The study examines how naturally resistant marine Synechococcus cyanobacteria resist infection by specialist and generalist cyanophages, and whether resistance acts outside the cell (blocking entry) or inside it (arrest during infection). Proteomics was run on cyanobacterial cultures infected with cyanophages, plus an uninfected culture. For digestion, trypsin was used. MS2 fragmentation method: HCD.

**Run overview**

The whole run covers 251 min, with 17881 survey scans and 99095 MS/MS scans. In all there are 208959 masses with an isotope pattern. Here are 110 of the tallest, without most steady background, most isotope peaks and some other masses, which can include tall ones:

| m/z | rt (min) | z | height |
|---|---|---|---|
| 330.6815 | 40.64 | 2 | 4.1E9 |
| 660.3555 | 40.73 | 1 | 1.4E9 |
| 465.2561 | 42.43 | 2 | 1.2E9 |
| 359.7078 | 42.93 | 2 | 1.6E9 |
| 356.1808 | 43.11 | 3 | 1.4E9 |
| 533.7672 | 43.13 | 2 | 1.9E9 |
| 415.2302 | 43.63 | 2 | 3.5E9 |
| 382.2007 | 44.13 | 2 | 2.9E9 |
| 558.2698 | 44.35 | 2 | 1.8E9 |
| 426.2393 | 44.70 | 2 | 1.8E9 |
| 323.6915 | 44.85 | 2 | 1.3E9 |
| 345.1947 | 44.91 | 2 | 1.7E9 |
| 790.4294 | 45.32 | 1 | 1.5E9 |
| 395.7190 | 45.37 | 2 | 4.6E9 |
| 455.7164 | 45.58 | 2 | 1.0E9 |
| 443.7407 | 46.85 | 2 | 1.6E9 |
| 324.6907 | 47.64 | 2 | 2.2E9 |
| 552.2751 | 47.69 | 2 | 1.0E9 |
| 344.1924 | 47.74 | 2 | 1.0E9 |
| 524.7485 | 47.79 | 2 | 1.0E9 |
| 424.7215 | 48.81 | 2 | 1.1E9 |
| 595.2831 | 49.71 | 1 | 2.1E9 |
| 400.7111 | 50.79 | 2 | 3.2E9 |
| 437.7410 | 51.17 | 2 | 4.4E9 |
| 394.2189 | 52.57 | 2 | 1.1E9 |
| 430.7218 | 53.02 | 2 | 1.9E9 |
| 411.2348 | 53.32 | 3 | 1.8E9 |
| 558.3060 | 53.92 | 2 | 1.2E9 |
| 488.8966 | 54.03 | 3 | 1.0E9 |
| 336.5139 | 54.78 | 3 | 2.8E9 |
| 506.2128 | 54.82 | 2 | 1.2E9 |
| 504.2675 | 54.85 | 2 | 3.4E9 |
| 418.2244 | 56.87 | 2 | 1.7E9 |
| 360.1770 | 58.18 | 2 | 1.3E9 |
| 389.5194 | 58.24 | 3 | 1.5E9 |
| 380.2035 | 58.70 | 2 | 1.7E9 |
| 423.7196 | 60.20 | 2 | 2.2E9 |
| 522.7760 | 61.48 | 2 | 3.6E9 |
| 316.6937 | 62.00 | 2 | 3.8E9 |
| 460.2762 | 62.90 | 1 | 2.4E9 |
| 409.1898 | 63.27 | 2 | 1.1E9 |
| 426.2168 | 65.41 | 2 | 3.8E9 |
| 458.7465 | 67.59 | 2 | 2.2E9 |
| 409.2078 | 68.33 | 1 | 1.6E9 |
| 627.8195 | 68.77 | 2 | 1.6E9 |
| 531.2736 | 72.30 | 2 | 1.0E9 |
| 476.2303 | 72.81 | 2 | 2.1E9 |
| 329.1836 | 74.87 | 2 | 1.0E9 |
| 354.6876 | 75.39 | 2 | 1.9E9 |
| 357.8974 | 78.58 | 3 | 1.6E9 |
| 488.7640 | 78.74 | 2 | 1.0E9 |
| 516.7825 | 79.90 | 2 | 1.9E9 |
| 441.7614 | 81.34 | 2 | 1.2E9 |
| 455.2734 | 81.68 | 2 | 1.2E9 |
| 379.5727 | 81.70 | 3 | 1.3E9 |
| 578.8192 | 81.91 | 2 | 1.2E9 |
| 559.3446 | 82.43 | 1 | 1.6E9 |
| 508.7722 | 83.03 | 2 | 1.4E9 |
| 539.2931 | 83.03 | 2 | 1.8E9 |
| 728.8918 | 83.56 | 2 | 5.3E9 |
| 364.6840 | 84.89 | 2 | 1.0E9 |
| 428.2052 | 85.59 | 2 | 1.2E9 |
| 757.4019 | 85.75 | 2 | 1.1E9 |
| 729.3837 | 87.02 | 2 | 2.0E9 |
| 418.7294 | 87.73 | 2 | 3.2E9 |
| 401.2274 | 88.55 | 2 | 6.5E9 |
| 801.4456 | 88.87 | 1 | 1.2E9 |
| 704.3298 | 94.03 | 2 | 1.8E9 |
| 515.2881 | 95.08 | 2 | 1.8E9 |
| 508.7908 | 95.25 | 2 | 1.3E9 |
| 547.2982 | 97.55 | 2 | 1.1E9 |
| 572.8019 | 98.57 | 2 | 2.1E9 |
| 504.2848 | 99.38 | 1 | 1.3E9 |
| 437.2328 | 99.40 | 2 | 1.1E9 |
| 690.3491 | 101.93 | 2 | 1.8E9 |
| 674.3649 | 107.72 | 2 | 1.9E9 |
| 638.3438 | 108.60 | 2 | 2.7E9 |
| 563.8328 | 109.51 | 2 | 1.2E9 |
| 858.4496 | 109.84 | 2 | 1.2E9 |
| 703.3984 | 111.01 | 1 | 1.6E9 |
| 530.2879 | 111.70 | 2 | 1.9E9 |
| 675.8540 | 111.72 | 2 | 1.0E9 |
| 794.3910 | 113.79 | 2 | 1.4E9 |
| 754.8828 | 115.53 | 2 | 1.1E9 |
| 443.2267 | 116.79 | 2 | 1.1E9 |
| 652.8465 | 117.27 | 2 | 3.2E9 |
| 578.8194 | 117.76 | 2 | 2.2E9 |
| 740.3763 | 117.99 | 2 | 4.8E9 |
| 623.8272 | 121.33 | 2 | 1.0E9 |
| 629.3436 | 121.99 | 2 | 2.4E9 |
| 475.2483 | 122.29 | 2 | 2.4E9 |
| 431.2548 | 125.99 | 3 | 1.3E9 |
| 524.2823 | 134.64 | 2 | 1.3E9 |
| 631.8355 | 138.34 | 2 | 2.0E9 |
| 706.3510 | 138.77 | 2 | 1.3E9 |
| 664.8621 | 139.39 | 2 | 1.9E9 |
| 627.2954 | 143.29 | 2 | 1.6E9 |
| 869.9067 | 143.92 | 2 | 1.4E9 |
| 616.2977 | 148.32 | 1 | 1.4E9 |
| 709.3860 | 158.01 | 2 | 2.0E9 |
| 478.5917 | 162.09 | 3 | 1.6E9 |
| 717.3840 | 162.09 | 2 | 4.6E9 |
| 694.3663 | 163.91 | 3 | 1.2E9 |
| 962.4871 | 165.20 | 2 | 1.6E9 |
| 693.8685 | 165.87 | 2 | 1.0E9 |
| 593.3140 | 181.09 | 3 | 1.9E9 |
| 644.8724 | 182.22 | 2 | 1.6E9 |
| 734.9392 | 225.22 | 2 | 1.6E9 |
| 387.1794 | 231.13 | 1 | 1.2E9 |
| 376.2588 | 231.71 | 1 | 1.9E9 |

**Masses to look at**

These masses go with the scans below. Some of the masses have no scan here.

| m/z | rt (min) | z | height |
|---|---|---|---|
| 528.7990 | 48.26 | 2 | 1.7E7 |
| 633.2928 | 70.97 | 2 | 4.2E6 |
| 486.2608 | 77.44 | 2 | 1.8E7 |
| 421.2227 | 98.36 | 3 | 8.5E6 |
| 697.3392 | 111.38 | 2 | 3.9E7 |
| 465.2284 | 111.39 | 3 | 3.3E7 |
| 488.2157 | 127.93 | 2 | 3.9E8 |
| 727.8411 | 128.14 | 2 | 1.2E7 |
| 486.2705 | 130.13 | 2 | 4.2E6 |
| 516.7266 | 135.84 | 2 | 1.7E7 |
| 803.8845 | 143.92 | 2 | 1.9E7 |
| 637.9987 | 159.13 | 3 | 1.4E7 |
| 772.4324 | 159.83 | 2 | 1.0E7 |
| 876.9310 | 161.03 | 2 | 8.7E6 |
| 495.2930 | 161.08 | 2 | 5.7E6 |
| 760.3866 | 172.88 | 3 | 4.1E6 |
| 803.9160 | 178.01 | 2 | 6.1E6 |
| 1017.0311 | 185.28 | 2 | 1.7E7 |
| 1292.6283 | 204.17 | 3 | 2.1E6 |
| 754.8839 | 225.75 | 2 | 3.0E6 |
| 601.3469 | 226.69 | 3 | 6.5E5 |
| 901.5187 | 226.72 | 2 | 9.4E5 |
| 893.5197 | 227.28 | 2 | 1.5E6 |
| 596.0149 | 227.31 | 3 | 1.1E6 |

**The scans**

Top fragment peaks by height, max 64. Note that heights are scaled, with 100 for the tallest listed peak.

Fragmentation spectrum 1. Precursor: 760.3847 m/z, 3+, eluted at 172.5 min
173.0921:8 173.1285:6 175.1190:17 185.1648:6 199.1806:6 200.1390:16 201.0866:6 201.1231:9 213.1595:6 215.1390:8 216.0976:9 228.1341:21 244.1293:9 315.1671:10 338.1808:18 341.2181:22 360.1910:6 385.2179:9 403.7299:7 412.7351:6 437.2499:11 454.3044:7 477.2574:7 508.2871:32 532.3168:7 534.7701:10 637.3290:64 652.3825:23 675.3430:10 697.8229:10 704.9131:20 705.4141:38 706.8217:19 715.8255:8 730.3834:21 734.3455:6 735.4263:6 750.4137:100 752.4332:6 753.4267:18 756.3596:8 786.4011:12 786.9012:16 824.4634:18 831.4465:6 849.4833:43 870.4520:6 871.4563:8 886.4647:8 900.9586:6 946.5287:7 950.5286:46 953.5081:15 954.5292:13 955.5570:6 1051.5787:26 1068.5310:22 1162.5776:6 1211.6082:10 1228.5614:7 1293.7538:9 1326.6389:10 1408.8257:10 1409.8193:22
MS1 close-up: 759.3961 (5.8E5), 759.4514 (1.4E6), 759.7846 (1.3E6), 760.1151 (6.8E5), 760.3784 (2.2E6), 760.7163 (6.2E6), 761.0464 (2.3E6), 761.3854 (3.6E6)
Fragment ions: y1 (175.1190); y2 (338.1808); y3 (437.2499); y4 (508.2871); y5 (637.3290); y6 (750.4137); y7 (849.4833); y8 (950.5286); y9 (1051.5787); y10 (1211.6082); y11 (1326.6389); b3 (385.2179); b6 (652.3825); b7 (753.4267); b8 (824.4634); b8^2 (412.7351); b9 (953.5081); b9^2 (477.2574); b10 (1068.5310); b10^2 (534.7701); b11 (1228.5614); b13^2 (715.8255); b8-H2O^2 (403.7299); b13-H2O^2 (706.8217); b14-H2O^2 (756.3596); int. TA (173.0921); int. TV-CO (173.1285); int. VL-CO (185.1648); int. AE (201.0866); int. TV (201.1231); int. VL (213.1595); int. LT (215.1390)
Rank 1: LRDPGLTAEDC[+57.0215]TTVLEAVYR [99%]

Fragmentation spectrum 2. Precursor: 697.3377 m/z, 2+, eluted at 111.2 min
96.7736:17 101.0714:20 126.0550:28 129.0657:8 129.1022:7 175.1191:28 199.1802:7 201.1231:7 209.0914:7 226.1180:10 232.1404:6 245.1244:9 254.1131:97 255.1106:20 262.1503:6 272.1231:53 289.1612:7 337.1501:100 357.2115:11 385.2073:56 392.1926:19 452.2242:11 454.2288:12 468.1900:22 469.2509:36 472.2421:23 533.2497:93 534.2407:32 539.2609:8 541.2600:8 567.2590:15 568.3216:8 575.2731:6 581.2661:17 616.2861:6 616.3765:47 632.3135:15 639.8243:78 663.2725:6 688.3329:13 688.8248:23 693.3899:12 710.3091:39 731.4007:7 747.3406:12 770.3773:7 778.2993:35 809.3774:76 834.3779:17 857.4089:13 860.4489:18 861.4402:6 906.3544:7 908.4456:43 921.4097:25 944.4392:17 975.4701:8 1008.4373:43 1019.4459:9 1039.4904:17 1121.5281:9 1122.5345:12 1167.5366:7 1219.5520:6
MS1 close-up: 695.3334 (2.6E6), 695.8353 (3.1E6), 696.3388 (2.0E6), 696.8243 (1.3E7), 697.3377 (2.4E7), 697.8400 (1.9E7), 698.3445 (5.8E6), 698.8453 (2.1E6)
Fragment ions: y1 (175.1191); y2 (262.1503); y6 (616.3765); y7 (731.4007); y8 (860.4489); y9 (975.4701); y10 (1122.5345); y11^2 (639.8243); b5 (663.2725); b6 (778.2993); b8 (906.3544); b9 (1019.4459); b11 (1219.5520); y2-NH3 (245.1244); b2-NH3 (255.1106); prec-H2O^2 (688.3329); prec-NH3^2 (688.8248)
Rank 1: DRFDEDGALISR [99%]

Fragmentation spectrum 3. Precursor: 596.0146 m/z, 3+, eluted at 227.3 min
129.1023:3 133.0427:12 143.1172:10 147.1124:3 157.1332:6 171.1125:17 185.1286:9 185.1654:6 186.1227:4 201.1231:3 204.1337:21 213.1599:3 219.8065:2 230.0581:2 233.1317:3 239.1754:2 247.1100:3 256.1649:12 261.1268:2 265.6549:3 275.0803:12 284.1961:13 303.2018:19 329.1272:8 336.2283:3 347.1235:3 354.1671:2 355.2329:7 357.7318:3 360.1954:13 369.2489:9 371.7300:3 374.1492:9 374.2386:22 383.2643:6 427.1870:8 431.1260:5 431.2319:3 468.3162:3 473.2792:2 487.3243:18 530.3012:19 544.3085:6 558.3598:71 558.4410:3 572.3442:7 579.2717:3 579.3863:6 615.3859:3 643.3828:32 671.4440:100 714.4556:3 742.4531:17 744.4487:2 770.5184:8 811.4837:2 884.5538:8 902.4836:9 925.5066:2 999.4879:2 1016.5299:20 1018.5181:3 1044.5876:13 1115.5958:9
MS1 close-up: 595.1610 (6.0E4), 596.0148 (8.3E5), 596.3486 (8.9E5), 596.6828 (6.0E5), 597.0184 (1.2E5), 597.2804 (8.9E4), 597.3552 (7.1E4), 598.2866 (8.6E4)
Fragment ions: y1 (147.1124); y2 (204.1337); y3 (303.2018); y4 (374.2386); y5 (487.3243); y6 (558.3598); y7 (671.4440); y7^2 (336.2283); y8 (770.5184); y9 (884.5538); y10 (1044.5876); b2 (171.1125); b3 (284.1961); b4 (383.2643); b5 (530.3012); b6 (643.3828); b7 (742.4531); b8 (902.4836); b9 (1016.5299); b10 (1115.5958); y1-H2O (129.1023); y2-H2O (186.1227); b6-CH4SO (579.3863); a2 (143.1172); a6 (615.3859); a7 (714.4556); int. AL-CO (157.1332); int. AL (185.1286); int. LV-CO (185.1654); int. LV (213.1599); int. M[+15.9949]I-CO (233.1317); int. VM[+15.9949] (247.1100); int. AIA (256.1649); int. M[+15.9949]I (261.1268); int. C[+57.0215]N (275.0803); int. AIAV (355.2329); int. LVM[+15.9949] (360.1954); int. IAIA (369.2489); int. VC[+57.0215]N (374.1492); int. ALVM[+15.9949] (431.2319); int. LVM[+15.9949]I (473.2792); immonium C(cam) (133.0427)
Rank 1: VALVM[+15.9949]IVC[+57.0215]NVIAIAVGK [99%]

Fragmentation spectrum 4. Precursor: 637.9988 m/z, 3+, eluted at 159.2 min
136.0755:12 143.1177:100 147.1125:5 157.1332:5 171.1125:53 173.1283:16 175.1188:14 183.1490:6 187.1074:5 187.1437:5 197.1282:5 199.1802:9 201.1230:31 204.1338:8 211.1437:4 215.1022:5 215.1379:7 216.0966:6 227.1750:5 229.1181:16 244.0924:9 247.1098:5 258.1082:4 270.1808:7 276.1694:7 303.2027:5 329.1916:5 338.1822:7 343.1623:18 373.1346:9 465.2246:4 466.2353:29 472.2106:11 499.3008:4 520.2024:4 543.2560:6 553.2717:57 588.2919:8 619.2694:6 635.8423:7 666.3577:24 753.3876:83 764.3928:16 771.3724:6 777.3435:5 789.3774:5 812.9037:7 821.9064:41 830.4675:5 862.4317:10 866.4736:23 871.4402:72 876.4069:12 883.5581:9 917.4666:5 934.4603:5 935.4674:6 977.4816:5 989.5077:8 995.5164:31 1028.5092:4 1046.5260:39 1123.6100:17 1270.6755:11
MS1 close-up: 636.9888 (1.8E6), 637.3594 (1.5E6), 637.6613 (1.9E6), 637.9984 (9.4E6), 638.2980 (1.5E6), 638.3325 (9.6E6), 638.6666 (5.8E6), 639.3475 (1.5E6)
Fragment ions: none made
Rank 1: no reliable match

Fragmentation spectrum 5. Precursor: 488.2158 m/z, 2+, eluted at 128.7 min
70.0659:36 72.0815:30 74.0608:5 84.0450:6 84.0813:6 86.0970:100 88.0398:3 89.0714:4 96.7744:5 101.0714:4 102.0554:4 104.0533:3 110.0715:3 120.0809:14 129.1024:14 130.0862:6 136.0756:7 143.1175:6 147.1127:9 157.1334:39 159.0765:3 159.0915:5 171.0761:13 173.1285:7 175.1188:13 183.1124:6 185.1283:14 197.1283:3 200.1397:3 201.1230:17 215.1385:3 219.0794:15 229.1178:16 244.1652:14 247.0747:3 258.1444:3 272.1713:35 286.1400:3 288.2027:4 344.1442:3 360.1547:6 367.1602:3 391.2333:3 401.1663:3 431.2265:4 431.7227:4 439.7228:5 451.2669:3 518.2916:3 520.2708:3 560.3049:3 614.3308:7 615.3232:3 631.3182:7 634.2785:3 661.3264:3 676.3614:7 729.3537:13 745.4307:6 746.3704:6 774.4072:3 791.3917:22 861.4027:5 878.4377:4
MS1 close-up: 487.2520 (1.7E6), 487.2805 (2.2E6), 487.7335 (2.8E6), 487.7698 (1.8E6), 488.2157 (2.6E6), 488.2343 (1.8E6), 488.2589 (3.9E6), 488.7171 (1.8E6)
Fragment ions: y1 (175.1188); y2 (288.2027); y3 (451.2669); y4 (614.3308); y5 (729.3537); b2 (247.0747); a1 (88.0398); a2 (219.0794); immonium L/I (86.0970); immonium M (104.0533); immonium Y (136.0756)
Rank 1: DMDYYLR [95%]

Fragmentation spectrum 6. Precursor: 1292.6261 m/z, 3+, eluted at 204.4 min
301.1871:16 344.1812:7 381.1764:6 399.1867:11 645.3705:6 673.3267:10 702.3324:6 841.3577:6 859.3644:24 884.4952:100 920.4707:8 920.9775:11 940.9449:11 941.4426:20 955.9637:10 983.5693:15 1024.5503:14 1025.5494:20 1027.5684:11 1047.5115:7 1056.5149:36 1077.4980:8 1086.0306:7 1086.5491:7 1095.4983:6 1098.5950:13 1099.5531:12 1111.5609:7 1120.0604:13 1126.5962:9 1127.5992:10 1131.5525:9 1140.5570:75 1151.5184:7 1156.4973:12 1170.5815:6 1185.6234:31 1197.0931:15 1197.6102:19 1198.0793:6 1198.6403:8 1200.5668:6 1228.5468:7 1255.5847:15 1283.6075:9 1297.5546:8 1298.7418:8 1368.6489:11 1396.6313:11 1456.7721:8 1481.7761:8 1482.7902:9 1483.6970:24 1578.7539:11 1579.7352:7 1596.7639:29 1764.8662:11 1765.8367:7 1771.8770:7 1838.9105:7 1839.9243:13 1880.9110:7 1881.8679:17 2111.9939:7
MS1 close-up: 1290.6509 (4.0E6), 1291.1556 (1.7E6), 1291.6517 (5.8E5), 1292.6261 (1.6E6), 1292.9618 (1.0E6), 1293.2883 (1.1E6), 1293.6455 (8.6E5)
Fragment ions: y6 (645.3705); y9 (884.4952); y10 (983.5693); y11 (1098.5950); y12 (1185.6234); y15 (1456.7721); y18 (1771.8770); y21 (2111.9939); y21^2 (1056.5149); y23^2 (1140.5570); y24^2 (1197.0931); b8 (859.3644); b11 (1156.4973); b12 (1255.5847); b13 (1368.6489); b14 (1483.6970); b15 (1596.7639); b17 (1764.8662); y21-H2O^2 (1047.5115); y23-H2O^2 (1131.5525); y37-H2O^2 (1880.9110); b8-H2O (841.3577); b15-H2O (1578.7539); int. SDVP (399.1867)
Rank 1: PDDLTTTDPAEVLDLPAPNEGEEGTLSDVPAANTAIAR [90%]

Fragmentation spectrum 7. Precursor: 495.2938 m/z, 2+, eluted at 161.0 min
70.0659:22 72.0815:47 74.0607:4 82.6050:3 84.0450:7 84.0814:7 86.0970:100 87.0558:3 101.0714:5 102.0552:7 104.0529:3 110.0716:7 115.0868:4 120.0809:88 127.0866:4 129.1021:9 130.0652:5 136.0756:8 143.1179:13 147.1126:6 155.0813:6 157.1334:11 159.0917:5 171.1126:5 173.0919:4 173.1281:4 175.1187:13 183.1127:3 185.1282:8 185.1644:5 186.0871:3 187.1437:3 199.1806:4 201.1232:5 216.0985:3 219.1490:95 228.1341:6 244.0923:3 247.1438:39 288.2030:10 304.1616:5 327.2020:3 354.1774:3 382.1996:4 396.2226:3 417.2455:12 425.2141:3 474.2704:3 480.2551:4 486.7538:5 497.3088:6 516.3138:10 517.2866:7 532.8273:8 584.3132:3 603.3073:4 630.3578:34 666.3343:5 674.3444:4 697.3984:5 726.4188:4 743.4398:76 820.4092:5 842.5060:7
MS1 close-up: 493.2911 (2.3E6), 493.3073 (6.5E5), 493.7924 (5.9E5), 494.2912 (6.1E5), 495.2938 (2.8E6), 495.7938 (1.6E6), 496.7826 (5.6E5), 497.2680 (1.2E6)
Fragment ions: y2 (304.1616); y3 (417.2455); y4 (516.3138); y5 (630.3578); y6 (743.4398); y7 (842.5060); b2 (247.1438); b4 (474.2704); y6-NH3 (726.4188); a2 (219.1490); int. LN (228.1341); int. VLN (327.2020); immonium V (72.0815); immonium E-H2O (84.0450); immonium L/I (86.0970); immonium N (87.0558); immonium E (102.0552); immonium F (120.0809)
Rank 1: FVLNVLRE [99%]

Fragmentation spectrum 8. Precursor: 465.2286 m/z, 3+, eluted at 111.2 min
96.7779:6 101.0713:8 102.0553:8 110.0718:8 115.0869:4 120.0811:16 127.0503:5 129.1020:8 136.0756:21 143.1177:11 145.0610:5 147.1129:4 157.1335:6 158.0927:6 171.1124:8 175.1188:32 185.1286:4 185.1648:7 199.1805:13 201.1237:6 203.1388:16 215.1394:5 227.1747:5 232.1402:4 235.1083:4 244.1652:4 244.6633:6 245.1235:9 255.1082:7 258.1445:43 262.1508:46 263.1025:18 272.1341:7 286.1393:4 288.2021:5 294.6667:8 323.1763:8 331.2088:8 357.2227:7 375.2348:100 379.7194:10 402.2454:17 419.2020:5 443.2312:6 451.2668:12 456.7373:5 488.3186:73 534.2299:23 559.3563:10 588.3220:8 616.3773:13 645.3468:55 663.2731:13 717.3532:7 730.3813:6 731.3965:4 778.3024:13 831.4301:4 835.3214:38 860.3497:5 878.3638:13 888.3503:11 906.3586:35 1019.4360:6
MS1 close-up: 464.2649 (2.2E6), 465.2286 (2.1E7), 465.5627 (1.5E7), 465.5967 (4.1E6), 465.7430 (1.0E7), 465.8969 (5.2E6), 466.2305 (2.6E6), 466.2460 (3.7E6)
The same neutral mass as scan 2, at another charge and at about the same time. The peaks in common include scan 2's b5, b6, b8, b9, y1, y2 and y6.
Fragment ions: y1 (175.1188); y2 (262.1508); y3 (375.2348); y4 (488.3186); y4^2 (244.6633); y5 (559.3563); y6 (616.3773); b2 (272.1341); b3 (419.2020); b4 (534.2299); b5 (663.2731); b6 (778.3024); b7 (835.3214); b8 (906.3586); b9 (1019.4360); y1-NH3 (158.0927); y2-NH3 (245.1235); y3-H2O (357.2227); b2-NH3 (255.1082); b8-H2O (888.3503); a8 (878.3638); int. AL-CO (157.1335); int. AL (185.1286); int. LI-CO (199.1805); int. IS (201.1237); int. LI (227.1747); int. FD-CO (235.1083); int. FD (263.1025); immonium E (102.0553); immonium F (120.0811)
Rank 1: DRFDEDGALISR [99%]

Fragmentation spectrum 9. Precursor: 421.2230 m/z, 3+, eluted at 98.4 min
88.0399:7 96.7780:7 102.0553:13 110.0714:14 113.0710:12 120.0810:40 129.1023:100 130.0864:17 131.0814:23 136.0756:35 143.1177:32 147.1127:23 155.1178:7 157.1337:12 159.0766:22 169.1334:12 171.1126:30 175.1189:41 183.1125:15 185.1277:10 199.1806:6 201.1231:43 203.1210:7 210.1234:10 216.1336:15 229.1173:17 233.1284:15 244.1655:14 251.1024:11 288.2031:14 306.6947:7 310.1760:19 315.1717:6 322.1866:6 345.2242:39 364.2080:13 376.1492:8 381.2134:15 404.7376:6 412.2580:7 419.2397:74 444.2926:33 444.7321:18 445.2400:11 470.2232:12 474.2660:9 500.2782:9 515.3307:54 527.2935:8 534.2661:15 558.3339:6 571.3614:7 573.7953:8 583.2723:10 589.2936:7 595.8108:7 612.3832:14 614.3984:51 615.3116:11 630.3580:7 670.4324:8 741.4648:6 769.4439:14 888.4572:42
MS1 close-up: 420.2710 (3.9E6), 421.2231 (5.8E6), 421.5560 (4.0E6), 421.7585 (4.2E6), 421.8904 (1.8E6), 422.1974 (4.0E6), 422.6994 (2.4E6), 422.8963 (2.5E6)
Fragment ions: y1 (175.1189); y2 (322.1866); y3 (419.2397); y3^2 (210.1234); y4 (534.2661); y8 (888.4572); y8^2 (444.7321); y11^2 (595.8108); b2 (159.0766); b7 (615.3116); y5-H2O^2 (315.1717); a2 (131.0814); int. PGSID (470.2232); immonium D (88.0399); immonium F (120.0810)
Rank 1: ASSKPGSIDPFR [99%]

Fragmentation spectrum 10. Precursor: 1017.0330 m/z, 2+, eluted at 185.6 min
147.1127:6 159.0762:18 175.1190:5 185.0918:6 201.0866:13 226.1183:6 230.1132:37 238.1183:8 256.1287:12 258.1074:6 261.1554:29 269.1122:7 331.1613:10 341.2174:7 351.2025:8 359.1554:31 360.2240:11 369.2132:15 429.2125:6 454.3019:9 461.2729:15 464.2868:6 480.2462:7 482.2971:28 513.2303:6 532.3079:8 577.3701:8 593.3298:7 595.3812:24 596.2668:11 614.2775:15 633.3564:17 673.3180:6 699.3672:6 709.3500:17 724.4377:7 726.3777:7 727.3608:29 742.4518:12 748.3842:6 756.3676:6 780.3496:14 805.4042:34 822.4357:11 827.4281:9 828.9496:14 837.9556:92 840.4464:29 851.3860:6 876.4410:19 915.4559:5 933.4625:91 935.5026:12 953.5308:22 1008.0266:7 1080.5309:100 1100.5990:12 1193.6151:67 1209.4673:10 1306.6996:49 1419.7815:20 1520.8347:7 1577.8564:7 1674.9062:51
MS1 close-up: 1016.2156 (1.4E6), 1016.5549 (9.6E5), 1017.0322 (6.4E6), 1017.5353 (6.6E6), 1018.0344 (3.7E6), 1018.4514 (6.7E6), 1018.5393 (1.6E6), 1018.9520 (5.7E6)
Fragment ions: y1 (147.1127); y2 (261.1554); y3 (360.2240); y4 (461.2729); y5 (532.3079); y6 (633.3564); y7 (748.3842); y8 (805.4042); y9 (876.4410); y10 (933.4625); y11 (1080.5309); y12 (1193.6151); y13 (1306.6996); y14 (1419.7815); y15 (1520.8347); y16 (1577.8564); y17 (1674.9062); y17^2 (837.9556); b2 (159.0762); b3 (230.1132); b4 (359.1554); b6 (513.2303); b7 (614.2775); b8 (727.3608); b9 (840.4464); b10 (953.5308); b11 (1100.5990); y10-H2O (915.4559); y17-H2O^2 (828.9496); b7-H2O (596.2668); b8-H2O (709.3500); b9-H2O (822.4357); a4 (331.1613); a8 (699.3672); prec-H2O^2 (1008.0266); int. AE (201.0866); int. PGT-H2O (238.1183); int. PGT (256.1287); int. GAE (258.1074); int. PGTL (369.2132); int. PGTLL (482.2971); int. PGTLLL (595.3812)
Rank 1: TGAEPGTLLLFGAGDTATVNK [99%]

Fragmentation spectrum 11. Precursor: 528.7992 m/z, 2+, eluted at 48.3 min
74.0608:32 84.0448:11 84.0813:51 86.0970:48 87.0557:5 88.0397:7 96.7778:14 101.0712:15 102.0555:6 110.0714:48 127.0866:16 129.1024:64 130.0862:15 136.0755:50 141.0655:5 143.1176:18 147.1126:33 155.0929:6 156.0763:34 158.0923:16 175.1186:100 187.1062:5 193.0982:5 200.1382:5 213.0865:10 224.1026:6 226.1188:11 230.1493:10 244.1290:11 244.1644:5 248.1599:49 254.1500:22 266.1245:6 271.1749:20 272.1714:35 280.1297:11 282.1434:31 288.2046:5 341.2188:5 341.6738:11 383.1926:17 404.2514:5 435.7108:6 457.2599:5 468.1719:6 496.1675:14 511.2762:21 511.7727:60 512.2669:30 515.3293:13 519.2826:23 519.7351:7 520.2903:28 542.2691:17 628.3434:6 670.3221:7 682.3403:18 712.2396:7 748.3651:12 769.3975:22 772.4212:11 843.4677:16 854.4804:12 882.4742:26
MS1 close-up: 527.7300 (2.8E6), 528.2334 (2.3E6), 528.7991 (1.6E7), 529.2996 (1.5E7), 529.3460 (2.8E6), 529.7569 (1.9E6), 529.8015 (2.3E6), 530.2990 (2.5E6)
Fragment ions: y1 (175.1186); y2 (288.2046); y4 (515.3293); y6 (772.4212); y7 (843.4677); b4 (542.2691); b5 (670.3221); b6 (769.3975); b7 (882.4742); y1-NH3 (158.0923); y2-NH3 (271.1749); a7 (854.4804); prec-NH3^2 (520.2903); int. QVL (341.2188); immonium E-H2O (84.0448); immonium L/I (86.0970); immonium Q (101.0712); immonium E (102.0555)
Rank 1: [+57.0215]-RAQEQVLR [75%]

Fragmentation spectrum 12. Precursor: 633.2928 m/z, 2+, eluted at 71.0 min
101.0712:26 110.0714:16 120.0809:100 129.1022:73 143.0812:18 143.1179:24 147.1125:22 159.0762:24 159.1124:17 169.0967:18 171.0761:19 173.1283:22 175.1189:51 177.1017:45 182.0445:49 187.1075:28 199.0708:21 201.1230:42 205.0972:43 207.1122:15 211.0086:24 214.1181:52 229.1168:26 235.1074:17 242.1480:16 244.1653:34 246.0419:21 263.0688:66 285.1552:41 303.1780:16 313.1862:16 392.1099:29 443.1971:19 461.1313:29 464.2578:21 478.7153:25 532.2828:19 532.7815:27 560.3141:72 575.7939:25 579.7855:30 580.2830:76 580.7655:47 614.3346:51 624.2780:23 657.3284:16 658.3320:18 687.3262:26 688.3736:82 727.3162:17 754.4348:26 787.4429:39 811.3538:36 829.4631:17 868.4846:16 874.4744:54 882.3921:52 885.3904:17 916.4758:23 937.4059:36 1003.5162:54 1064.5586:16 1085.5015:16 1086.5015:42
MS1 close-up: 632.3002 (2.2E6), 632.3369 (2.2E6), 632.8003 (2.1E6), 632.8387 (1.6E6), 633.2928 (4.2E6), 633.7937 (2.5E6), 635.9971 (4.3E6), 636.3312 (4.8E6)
Fragment ions: y1 (175.1189); y2 (303.1780); y5 (560.3141); y6 (688.3736); y7 (787.4429); y8 (874.4744); y9 (1003.5162); b2 (263.0688); b3 (392.1099); b2-CH4SO (199.0708); b4-H2O (461.1313); int. VQG (285.1552); immonium Q (101.0712)
Rank 1: DM[+15.9949]ESVQGSIQR [99%]

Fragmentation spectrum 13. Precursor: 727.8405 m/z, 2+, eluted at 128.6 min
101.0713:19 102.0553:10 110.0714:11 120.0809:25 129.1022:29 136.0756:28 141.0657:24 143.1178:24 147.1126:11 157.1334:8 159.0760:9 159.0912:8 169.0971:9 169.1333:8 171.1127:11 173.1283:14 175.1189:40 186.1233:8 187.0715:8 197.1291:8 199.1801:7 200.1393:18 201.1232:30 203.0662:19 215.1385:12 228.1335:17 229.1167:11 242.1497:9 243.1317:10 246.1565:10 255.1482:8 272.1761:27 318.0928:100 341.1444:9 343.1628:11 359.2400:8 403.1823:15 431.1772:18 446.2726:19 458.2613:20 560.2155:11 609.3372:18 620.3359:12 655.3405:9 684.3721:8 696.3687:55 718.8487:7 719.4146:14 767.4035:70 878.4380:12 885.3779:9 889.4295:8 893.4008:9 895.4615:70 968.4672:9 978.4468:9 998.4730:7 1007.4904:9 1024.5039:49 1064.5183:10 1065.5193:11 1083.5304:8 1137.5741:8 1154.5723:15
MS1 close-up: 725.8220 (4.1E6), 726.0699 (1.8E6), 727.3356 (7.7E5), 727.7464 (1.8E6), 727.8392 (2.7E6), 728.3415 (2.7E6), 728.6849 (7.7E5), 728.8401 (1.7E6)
Fragment ions: y1 (175.1189); y2 (246.1565); y3 (359.2400); y4 (446.2726); y5 (609.3372); y6 (696.3687); y7 (767.4035); y8 (895.4615); y9 (1024.5039); b2 (203.0662); b3 (318.0928); b4 (431.1772); b5 (560.2155); y8-NH3 (878.4380); a4 (403.1823); int. AS-H2O (141.0657); int. AS (159.0760); int. SL-CO (173.1283); int. SL (201.1232); int. LE-CO (215.1385); int. DL (229.1167); int. LE (243.1317); immonium Q (101.0713); immonium E (102.0553); immonium Y (136.0756)
Rank 1: SDDLEQASYSLAR [99%]

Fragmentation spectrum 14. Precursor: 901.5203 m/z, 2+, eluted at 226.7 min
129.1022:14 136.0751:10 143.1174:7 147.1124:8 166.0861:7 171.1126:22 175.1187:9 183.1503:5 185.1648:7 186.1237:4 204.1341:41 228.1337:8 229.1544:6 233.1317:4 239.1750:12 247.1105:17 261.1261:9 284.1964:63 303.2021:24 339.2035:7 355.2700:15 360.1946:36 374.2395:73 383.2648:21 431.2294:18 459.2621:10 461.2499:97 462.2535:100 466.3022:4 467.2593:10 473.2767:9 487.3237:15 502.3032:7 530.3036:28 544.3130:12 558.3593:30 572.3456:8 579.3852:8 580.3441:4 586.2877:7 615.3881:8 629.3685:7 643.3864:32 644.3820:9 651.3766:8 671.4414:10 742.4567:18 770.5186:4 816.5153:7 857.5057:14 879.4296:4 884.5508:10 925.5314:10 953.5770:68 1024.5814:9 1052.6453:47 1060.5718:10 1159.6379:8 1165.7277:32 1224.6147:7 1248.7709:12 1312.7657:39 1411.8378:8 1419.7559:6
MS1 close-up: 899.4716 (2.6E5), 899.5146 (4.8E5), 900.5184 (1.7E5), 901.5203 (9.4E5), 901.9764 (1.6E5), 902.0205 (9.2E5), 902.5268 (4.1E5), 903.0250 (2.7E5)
Against scan 3, the neutral mass is about 16.00 Da heavier. Recurring here: that scan's y2, y3, y4, y5, y6, y7, y8 and y9.
Fragment ions: y1 (147.1124); y2 (204.1341); y3 (303.2021); y4 (374.2395); y5 (487.3237); y6 (558.3593); y7 (671.4414); y8 (770.5186); y9 (884.5508); y13 (1419.7559); b2 (171.1126); b3 (284.1964); b4 (383.2648); y1-H2O (129.1022); y2-H2O (186.1237); a2 (143.1174); a4 (355.2700); int. AVG (228.1337)
Rank 1: VALVM[+31.9898]IVC[+57.0215]NVIAIAVGK [85%]

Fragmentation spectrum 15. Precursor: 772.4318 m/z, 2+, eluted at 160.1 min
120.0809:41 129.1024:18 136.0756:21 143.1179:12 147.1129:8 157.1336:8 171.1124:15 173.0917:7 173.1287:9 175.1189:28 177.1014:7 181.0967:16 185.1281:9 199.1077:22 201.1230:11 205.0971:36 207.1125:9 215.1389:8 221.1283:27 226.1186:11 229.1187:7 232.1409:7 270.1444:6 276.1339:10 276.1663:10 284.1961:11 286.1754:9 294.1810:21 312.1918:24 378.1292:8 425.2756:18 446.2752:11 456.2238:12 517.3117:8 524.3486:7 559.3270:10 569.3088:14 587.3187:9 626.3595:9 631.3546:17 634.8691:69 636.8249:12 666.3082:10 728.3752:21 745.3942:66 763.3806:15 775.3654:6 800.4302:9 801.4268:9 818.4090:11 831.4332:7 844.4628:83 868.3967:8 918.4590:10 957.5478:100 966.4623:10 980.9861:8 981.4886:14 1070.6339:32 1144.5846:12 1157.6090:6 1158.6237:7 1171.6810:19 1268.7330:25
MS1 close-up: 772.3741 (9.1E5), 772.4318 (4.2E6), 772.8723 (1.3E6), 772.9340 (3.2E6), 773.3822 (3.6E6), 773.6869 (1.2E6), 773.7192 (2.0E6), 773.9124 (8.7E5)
Fragment ions: y1 (175.1189); y2 (276.1663); y4 (446.2752); y5 (517.3117); y6 (631.3546); y7 (745.3942); y8 (844.4628); y9 (957.5478); y10 (1070.6339); y11 (1171.6810); y12 (1268.7330); y12^2 (634.8691); b2 (205.0971); b3 (276.1339); b6 (587.3187); y7-NH3 (728.3752); y12-NH3^2 (626.3595); b5-H2O (456.2238); b6-H2O (569.3088); a2 (177.1014); a6 (559.3270); int. GI-CO (143.1179); int. GI (171.1124); int. PT-H2O (181.0967); int. PT (199.1077); int. TI (215.1389); int. GAP (226.1186); int. APT (270.1444); int. PTI-H2O (294.1810); int. PTI (312.1918); int. PTIL (425.2756); immonium F (120.0809)
Rank 1: FGAPTILVNNAGITR [99%]

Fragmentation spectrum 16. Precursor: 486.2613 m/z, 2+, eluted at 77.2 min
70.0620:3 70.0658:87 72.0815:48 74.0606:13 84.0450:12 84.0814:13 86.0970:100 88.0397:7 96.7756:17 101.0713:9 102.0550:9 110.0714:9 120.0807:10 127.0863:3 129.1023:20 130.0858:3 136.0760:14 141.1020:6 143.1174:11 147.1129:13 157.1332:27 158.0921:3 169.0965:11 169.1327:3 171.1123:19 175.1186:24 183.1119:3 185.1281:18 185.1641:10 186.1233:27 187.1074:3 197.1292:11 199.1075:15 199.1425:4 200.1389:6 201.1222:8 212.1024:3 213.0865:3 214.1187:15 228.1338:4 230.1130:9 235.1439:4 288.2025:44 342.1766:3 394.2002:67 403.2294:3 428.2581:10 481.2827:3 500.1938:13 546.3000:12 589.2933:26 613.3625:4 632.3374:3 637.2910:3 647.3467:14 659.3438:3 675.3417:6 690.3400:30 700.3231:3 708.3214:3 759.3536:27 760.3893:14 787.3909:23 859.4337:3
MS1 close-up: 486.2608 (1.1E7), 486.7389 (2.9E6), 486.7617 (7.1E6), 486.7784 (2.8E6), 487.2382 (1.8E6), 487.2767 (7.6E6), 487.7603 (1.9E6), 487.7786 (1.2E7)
Fragment ions: y1 (175.1186); y2 (288.2025); y3 (403.2294); y5 (589.2933); y6 (690.3400); y7 (787.3909); y7^2 (394.2002); b2 (185.1281); y1-NH3 (158.0921); a2 (157.1332); int. AP-CO (141.1020); int. AP (169.0965); int. PT-CO (171.1123); int. PT (199.1075); immonium P (70.0658); immonium T (74.0606); immonium E-H2O (84.0450); immonium L/I (86.0970); immonium D (88.0397); immonium E (102.0550)
Rank 1: LAPTGEDLR [99%]

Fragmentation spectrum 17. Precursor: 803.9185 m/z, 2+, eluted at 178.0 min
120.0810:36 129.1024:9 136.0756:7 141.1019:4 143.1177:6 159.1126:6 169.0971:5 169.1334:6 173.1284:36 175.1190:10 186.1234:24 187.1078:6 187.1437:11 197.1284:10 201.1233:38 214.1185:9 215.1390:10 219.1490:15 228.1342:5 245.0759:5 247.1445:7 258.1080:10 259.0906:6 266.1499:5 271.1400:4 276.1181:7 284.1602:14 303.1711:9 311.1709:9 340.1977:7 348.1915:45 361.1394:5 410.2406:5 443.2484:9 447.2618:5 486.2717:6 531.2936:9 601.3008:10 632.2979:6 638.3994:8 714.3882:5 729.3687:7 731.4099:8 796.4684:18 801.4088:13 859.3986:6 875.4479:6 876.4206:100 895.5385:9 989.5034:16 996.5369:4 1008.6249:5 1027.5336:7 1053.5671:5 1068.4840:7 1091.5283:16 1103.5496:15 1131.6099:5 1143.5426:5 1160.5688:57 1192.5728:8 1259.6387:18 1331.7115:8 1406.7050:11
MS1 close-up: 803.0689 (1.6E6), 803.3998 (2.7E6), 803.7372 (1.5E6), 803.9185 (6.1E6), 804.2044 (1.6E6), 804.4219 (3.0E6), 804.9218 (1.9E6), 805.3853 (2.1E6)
Fragment ions: y2 (276.1181); y5 (632.2979); y7 (876.4206); y8 (989.5034); y9 (1103.5496); y10 (1160.5688); y11 (1259.6387); y12 (1406.7050); b2 (201.1233); b3 (348.1915); b4 (447.2618); b7 (731.4099); b12 (1331.7115); y2-H2O (258.1080); y2-NH3 (259.0906); y7-NH3 (859.3986); y10-NH3 (1143.5426); b5-H2O (486.2717); b6-NH3 (601.3008); b7-NH3 (714.3882); a2 (173.1284); int. FV-CO (219.1490); int. NL (228.1342); int. FV (247.1445); int. VGN (271.1400); int. PFRAEQ (729.3687); immonium F (120.0810)
Rank 1: SIFVGNLPFRAEQE [99%]

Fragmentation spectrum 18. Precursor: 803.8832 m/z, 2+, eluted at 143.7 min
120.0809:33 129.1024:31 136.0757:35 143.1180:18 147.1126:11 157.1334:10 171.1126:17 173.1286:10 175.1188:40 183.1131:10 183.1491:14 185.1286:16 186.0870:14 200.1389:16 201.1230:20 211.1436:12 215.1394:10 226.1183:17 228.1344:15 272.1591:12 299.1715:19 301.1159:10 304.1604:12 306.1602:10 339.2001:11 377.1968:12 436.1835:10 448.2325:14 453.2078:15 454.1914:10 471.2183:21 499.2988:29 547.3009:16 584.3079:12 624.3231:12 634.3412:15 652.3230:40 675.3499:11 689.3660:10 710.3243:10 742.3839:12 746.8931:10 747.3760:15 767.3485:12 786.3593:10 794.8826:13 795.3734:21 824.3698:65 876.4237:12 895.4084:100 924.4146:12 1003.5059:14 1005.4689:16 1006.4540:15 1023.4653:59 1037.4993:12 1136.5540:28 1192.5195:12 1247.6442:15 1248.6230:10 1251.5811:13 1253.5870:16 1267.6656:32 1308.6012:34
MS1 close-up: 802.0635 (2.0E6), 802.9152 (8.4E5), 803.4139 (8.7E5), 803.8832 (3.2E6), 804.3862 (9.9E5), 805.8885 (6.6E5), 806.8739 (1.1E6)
Fragment ions: y1 (175.1188); y2 (306.1602); y3 (377.1968); y4 (448.2325); y6 (652.3230); y7 (767.3485); y8 (824.3698); y9 (895.4084); y10 (1023.4653); y11 (1136.5540); y12 (1251.5811); y13 (1308.6012); b2 (171.1126); b3 (299.1715); b5 (471.2183); b6 (584.3079); y14-NH3^2 (710.3243); b5-H2O (453.2078); b5-NH3 (454.1914); a2 (143.1180); prec-H2O^2 (794.8826); prec-NH3^2 (795.3734); int. GQ (186.0870); int. QGD (301.1159); immonium F (120.0809)
Rank 1: LGQGDLQAGDGFAAMR [99%]

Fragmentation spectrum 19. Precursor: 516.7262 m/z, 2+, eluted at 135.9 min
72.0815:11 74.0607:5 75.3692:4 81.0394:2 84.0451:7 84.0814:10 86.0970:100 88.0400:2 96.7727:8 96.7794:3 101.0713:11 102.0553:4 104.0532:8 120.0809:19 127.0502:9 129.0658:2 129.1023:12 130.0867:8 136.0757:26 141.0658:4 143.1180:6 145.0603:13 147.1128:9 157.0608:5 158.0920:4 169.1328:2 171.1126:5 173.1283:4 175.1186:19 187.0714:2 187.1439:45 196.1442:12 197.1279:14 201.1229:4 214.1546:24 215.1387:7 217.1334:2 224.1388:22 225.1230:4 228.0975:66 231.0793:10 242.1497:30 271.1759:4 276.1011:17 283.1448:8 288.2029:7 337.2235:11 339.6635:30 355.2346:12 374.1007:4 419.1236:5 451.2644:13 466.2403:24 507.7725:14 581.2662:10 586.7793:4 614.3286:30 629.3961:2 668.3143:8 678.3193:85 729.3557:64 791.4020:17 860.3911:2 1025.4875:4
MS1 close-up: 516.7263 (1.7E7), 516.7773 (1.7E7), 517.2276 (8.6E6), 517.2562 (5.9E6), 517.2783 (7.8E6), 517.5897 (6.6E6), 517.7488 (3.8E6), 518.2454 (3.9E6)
Compared with scan 5, this peptide measures about 57.02 Da heavier. Recurring here: that scan's y1, y2, y3, y4 and y5.
Fragment ions: y1 (175.1186); y2 (288.2029); y3 (451.2644); y4 (614.3286); y5 (729.3557); y6 (860.3911); b3 (419.1236); y1-NH3 (158.0920); y2-NH3 (271.1759); a1 (145.0603); a2 (276.1011); immonium L/I (86.0970); immonium D (88.0400); immonium M (104.0532); immonium Y (136.0757)
Rank 1: [+57.0215]-DMDYYLR [80%] or D[+57.0215]MDYYLR [10%]
Same sequence; the site is what is uncertain.

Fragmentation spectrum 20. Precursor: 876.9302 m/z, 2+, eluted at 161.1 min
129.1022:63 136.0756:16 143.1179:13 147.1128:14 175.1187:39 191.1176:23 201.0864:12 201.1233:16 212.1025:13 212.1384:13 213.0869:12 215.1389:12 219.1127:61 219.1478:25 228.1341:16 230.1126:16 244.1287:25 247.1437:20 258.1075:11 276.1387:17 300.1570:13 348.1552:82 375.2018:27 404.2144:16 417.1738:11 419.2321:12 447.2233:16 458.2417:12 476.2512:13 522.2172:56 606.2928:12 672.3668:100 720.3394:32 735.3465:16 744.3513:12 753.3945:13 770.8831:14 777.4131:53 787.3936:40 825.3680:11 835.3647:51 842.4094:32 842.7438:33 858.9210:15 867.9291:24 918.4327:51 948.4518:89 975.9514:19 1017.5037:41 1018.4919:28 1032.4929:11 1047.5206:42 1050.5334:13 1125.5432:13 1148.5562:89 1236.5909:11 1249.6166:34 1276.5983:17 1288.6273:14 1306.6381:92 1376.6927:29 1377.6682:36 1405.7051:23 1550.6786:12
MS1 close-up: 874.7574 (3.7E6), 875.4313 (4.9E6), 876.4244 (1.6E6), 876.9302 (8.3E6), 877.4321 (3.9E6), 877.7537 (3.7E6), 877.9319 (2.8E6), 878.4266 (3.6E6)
Fragment ions: y1 (175.1187); y6 (672.3668); y7 (787.3936); y8 (918.4327); y9 (1017.5037); y11 (1276.5983); b2 (247.1437); b3 (375.2018); b4 (476.2512); b6 (735.3465); y13-H2O^2 (744.3513); b4-H2O (458.2417); a2 (219.1478)
Rank 1: FVQTQMVMDPSALER at M+1 [99%]

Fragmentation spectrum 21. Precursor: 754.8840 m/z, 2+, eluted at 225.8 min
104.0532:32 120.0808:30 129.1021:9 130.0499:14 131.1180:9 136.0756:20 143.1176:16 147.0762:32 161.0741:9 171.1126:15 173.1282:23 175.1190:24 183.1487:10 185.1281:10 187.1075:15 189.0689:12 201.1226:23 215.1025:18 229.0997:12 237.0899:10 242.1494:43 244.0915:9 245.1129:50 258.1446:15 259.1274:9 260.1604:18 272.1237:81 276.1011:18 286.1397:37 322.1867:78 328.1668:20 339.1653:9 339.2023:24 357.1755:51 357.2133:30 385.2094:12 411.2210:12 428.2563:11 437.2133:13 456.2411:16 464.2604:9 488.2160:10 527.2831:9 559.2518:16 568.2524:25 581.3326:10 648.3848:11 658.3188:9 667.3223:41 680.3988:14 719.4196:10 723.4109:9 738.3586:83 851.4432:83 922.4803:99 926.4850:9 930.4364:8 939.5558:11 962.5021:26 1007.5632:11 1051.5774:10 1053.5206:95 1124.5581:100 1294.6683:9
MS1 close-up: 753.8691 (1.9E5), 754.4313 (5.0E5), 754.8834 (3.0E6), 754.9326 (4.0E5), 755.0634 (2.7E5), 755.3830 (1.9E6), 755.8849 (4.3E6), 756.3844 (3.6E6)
Fragment ions: y1 (175.1190); y2 (322.1867); y3 (437.2133); y4 (568.2524); y5 (667.3223); y6 (738.3586); y7 (851.4432); y8 (922.4803); y9 (1053.5206); y10 (1124.5581); y12 (1294.6683); b2 (215.1025); b3 (272.1237); b4 (385.2094); b5 (456.2411); b7 (658.3188); a2 (187.1075); a4 (357.2133); int. GL-CO (143.1176); int. GL (171.1126); int. LA (185.1281); int. GLA (242.1494); int. DGL (286.1397); int. DGLA (357.1755); immonium M (104.0532); immonium F (120.0808)
Rank 1: VDGLAMALAVMDFR [99%]

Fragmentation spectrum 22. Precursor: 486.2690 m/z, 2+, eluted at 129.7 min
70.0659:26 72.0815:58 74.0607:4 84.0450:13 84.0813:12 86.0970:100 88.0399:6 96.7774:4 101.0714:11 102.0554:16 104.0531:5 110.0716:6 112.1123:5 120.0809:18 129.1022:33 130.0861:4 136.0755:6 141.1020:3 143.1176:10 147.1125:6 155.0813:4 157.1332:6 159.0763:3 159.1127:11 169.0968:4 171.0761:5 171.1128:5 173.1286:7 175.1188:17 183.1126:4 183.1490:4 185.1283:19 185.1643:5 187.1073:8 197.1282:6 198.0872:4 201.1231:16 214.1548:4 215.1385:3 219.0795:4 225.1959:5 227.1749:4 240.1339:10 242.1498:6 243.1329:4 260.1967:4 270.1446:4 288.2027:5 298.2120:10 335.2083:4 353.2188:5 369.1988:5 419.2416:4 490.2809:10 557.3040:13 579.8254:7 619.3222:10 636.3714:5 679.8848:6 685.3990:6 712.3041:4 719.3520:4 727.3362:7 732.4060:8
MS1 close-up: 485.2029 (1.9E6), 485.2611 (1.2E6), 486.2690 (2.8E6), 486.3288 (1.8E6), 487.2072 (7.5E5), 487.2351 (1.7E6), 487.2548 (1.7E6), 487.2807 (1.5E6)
Fragment ions: y1 (175.1188); y2 (288.2027); y3 (419.2416); y4 (490.2809); y5 (619.3222); y6 (732.4060); b2 (240.1339); b3 (353.2188); b3-H2O (335.2083); a1 (84.0450); immonium K-NH3 (84.0813); immonium L/I (86.0970); immonium Q (101.0714); immonium E (102.0554); immonium M (104.0531)
Rank 1: [-17.0265]-QKLEAMLR [99%]

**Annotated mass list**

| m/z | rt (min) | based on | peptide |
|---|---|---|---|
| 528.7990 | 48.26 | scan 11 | [+57.0215]-RAQEQVLR (uncertain) |
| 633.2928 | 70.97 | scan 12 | DM[+15.9949]ESVQGSIQR |
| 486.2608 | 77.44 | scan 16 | LAPTGEDLR |
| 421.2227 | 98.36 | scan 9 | ASSKPGSIDPFR |
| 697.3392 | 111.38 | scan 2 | DRFDEDGALISR |
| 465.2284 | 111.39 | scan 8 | DRFDEDGALISR |
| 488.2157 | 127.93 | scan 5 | DMDYYLR |
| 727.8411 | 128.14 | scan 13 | SDDLEQASYSLAR |
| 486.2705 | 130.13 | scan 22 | [-17.0265]-QKLEAMLR |
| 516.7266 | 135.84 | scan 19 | [+57.0215]-DMDYYLR (site uncertain) |
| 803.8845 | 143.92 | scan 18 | LGQGDLQAGDGFAAMR |
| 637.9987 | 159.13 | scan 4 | not assigned |
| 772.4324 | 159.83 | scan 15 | FGAPTILVNNAGITR |
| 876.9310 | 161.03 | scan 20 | FVQTQMVMDPSALER at M+1 |
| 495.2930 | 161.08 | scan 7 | FVLNVLRE |
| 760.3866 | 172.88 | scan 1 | LRDPGLTAEDC[+57.0215]TTVLEAVYR |
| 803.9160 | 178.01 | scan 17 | SIFVGNLPFRAEQE |
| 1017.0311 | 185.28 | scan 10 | TGAEPGTLLLFGAGDTATVNK |
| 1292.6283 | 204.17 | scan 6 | PDDLTTTDPAEVLDLPAPNEGEEGTLSDVPAANTAIAR |
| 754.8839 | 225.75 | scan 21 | VDGLAMALAVMDFR |
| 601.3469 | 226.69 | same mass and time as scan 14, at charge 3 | VALVM[+31.9898]IVC[+57.0215]NVIAIAVGK |
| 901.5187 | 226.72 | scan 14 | VALVM[+31.9898]IVC[+57.0215]NVIAIAVGK |
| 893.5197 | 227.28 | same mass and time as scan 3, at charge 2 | VALVM[+15.9949]IVC[+57.0215]NVIAIAVGK |
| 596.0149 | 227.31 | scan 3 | VALVM[+15.9949]IVC[+57.0215]NVIAIAVGK |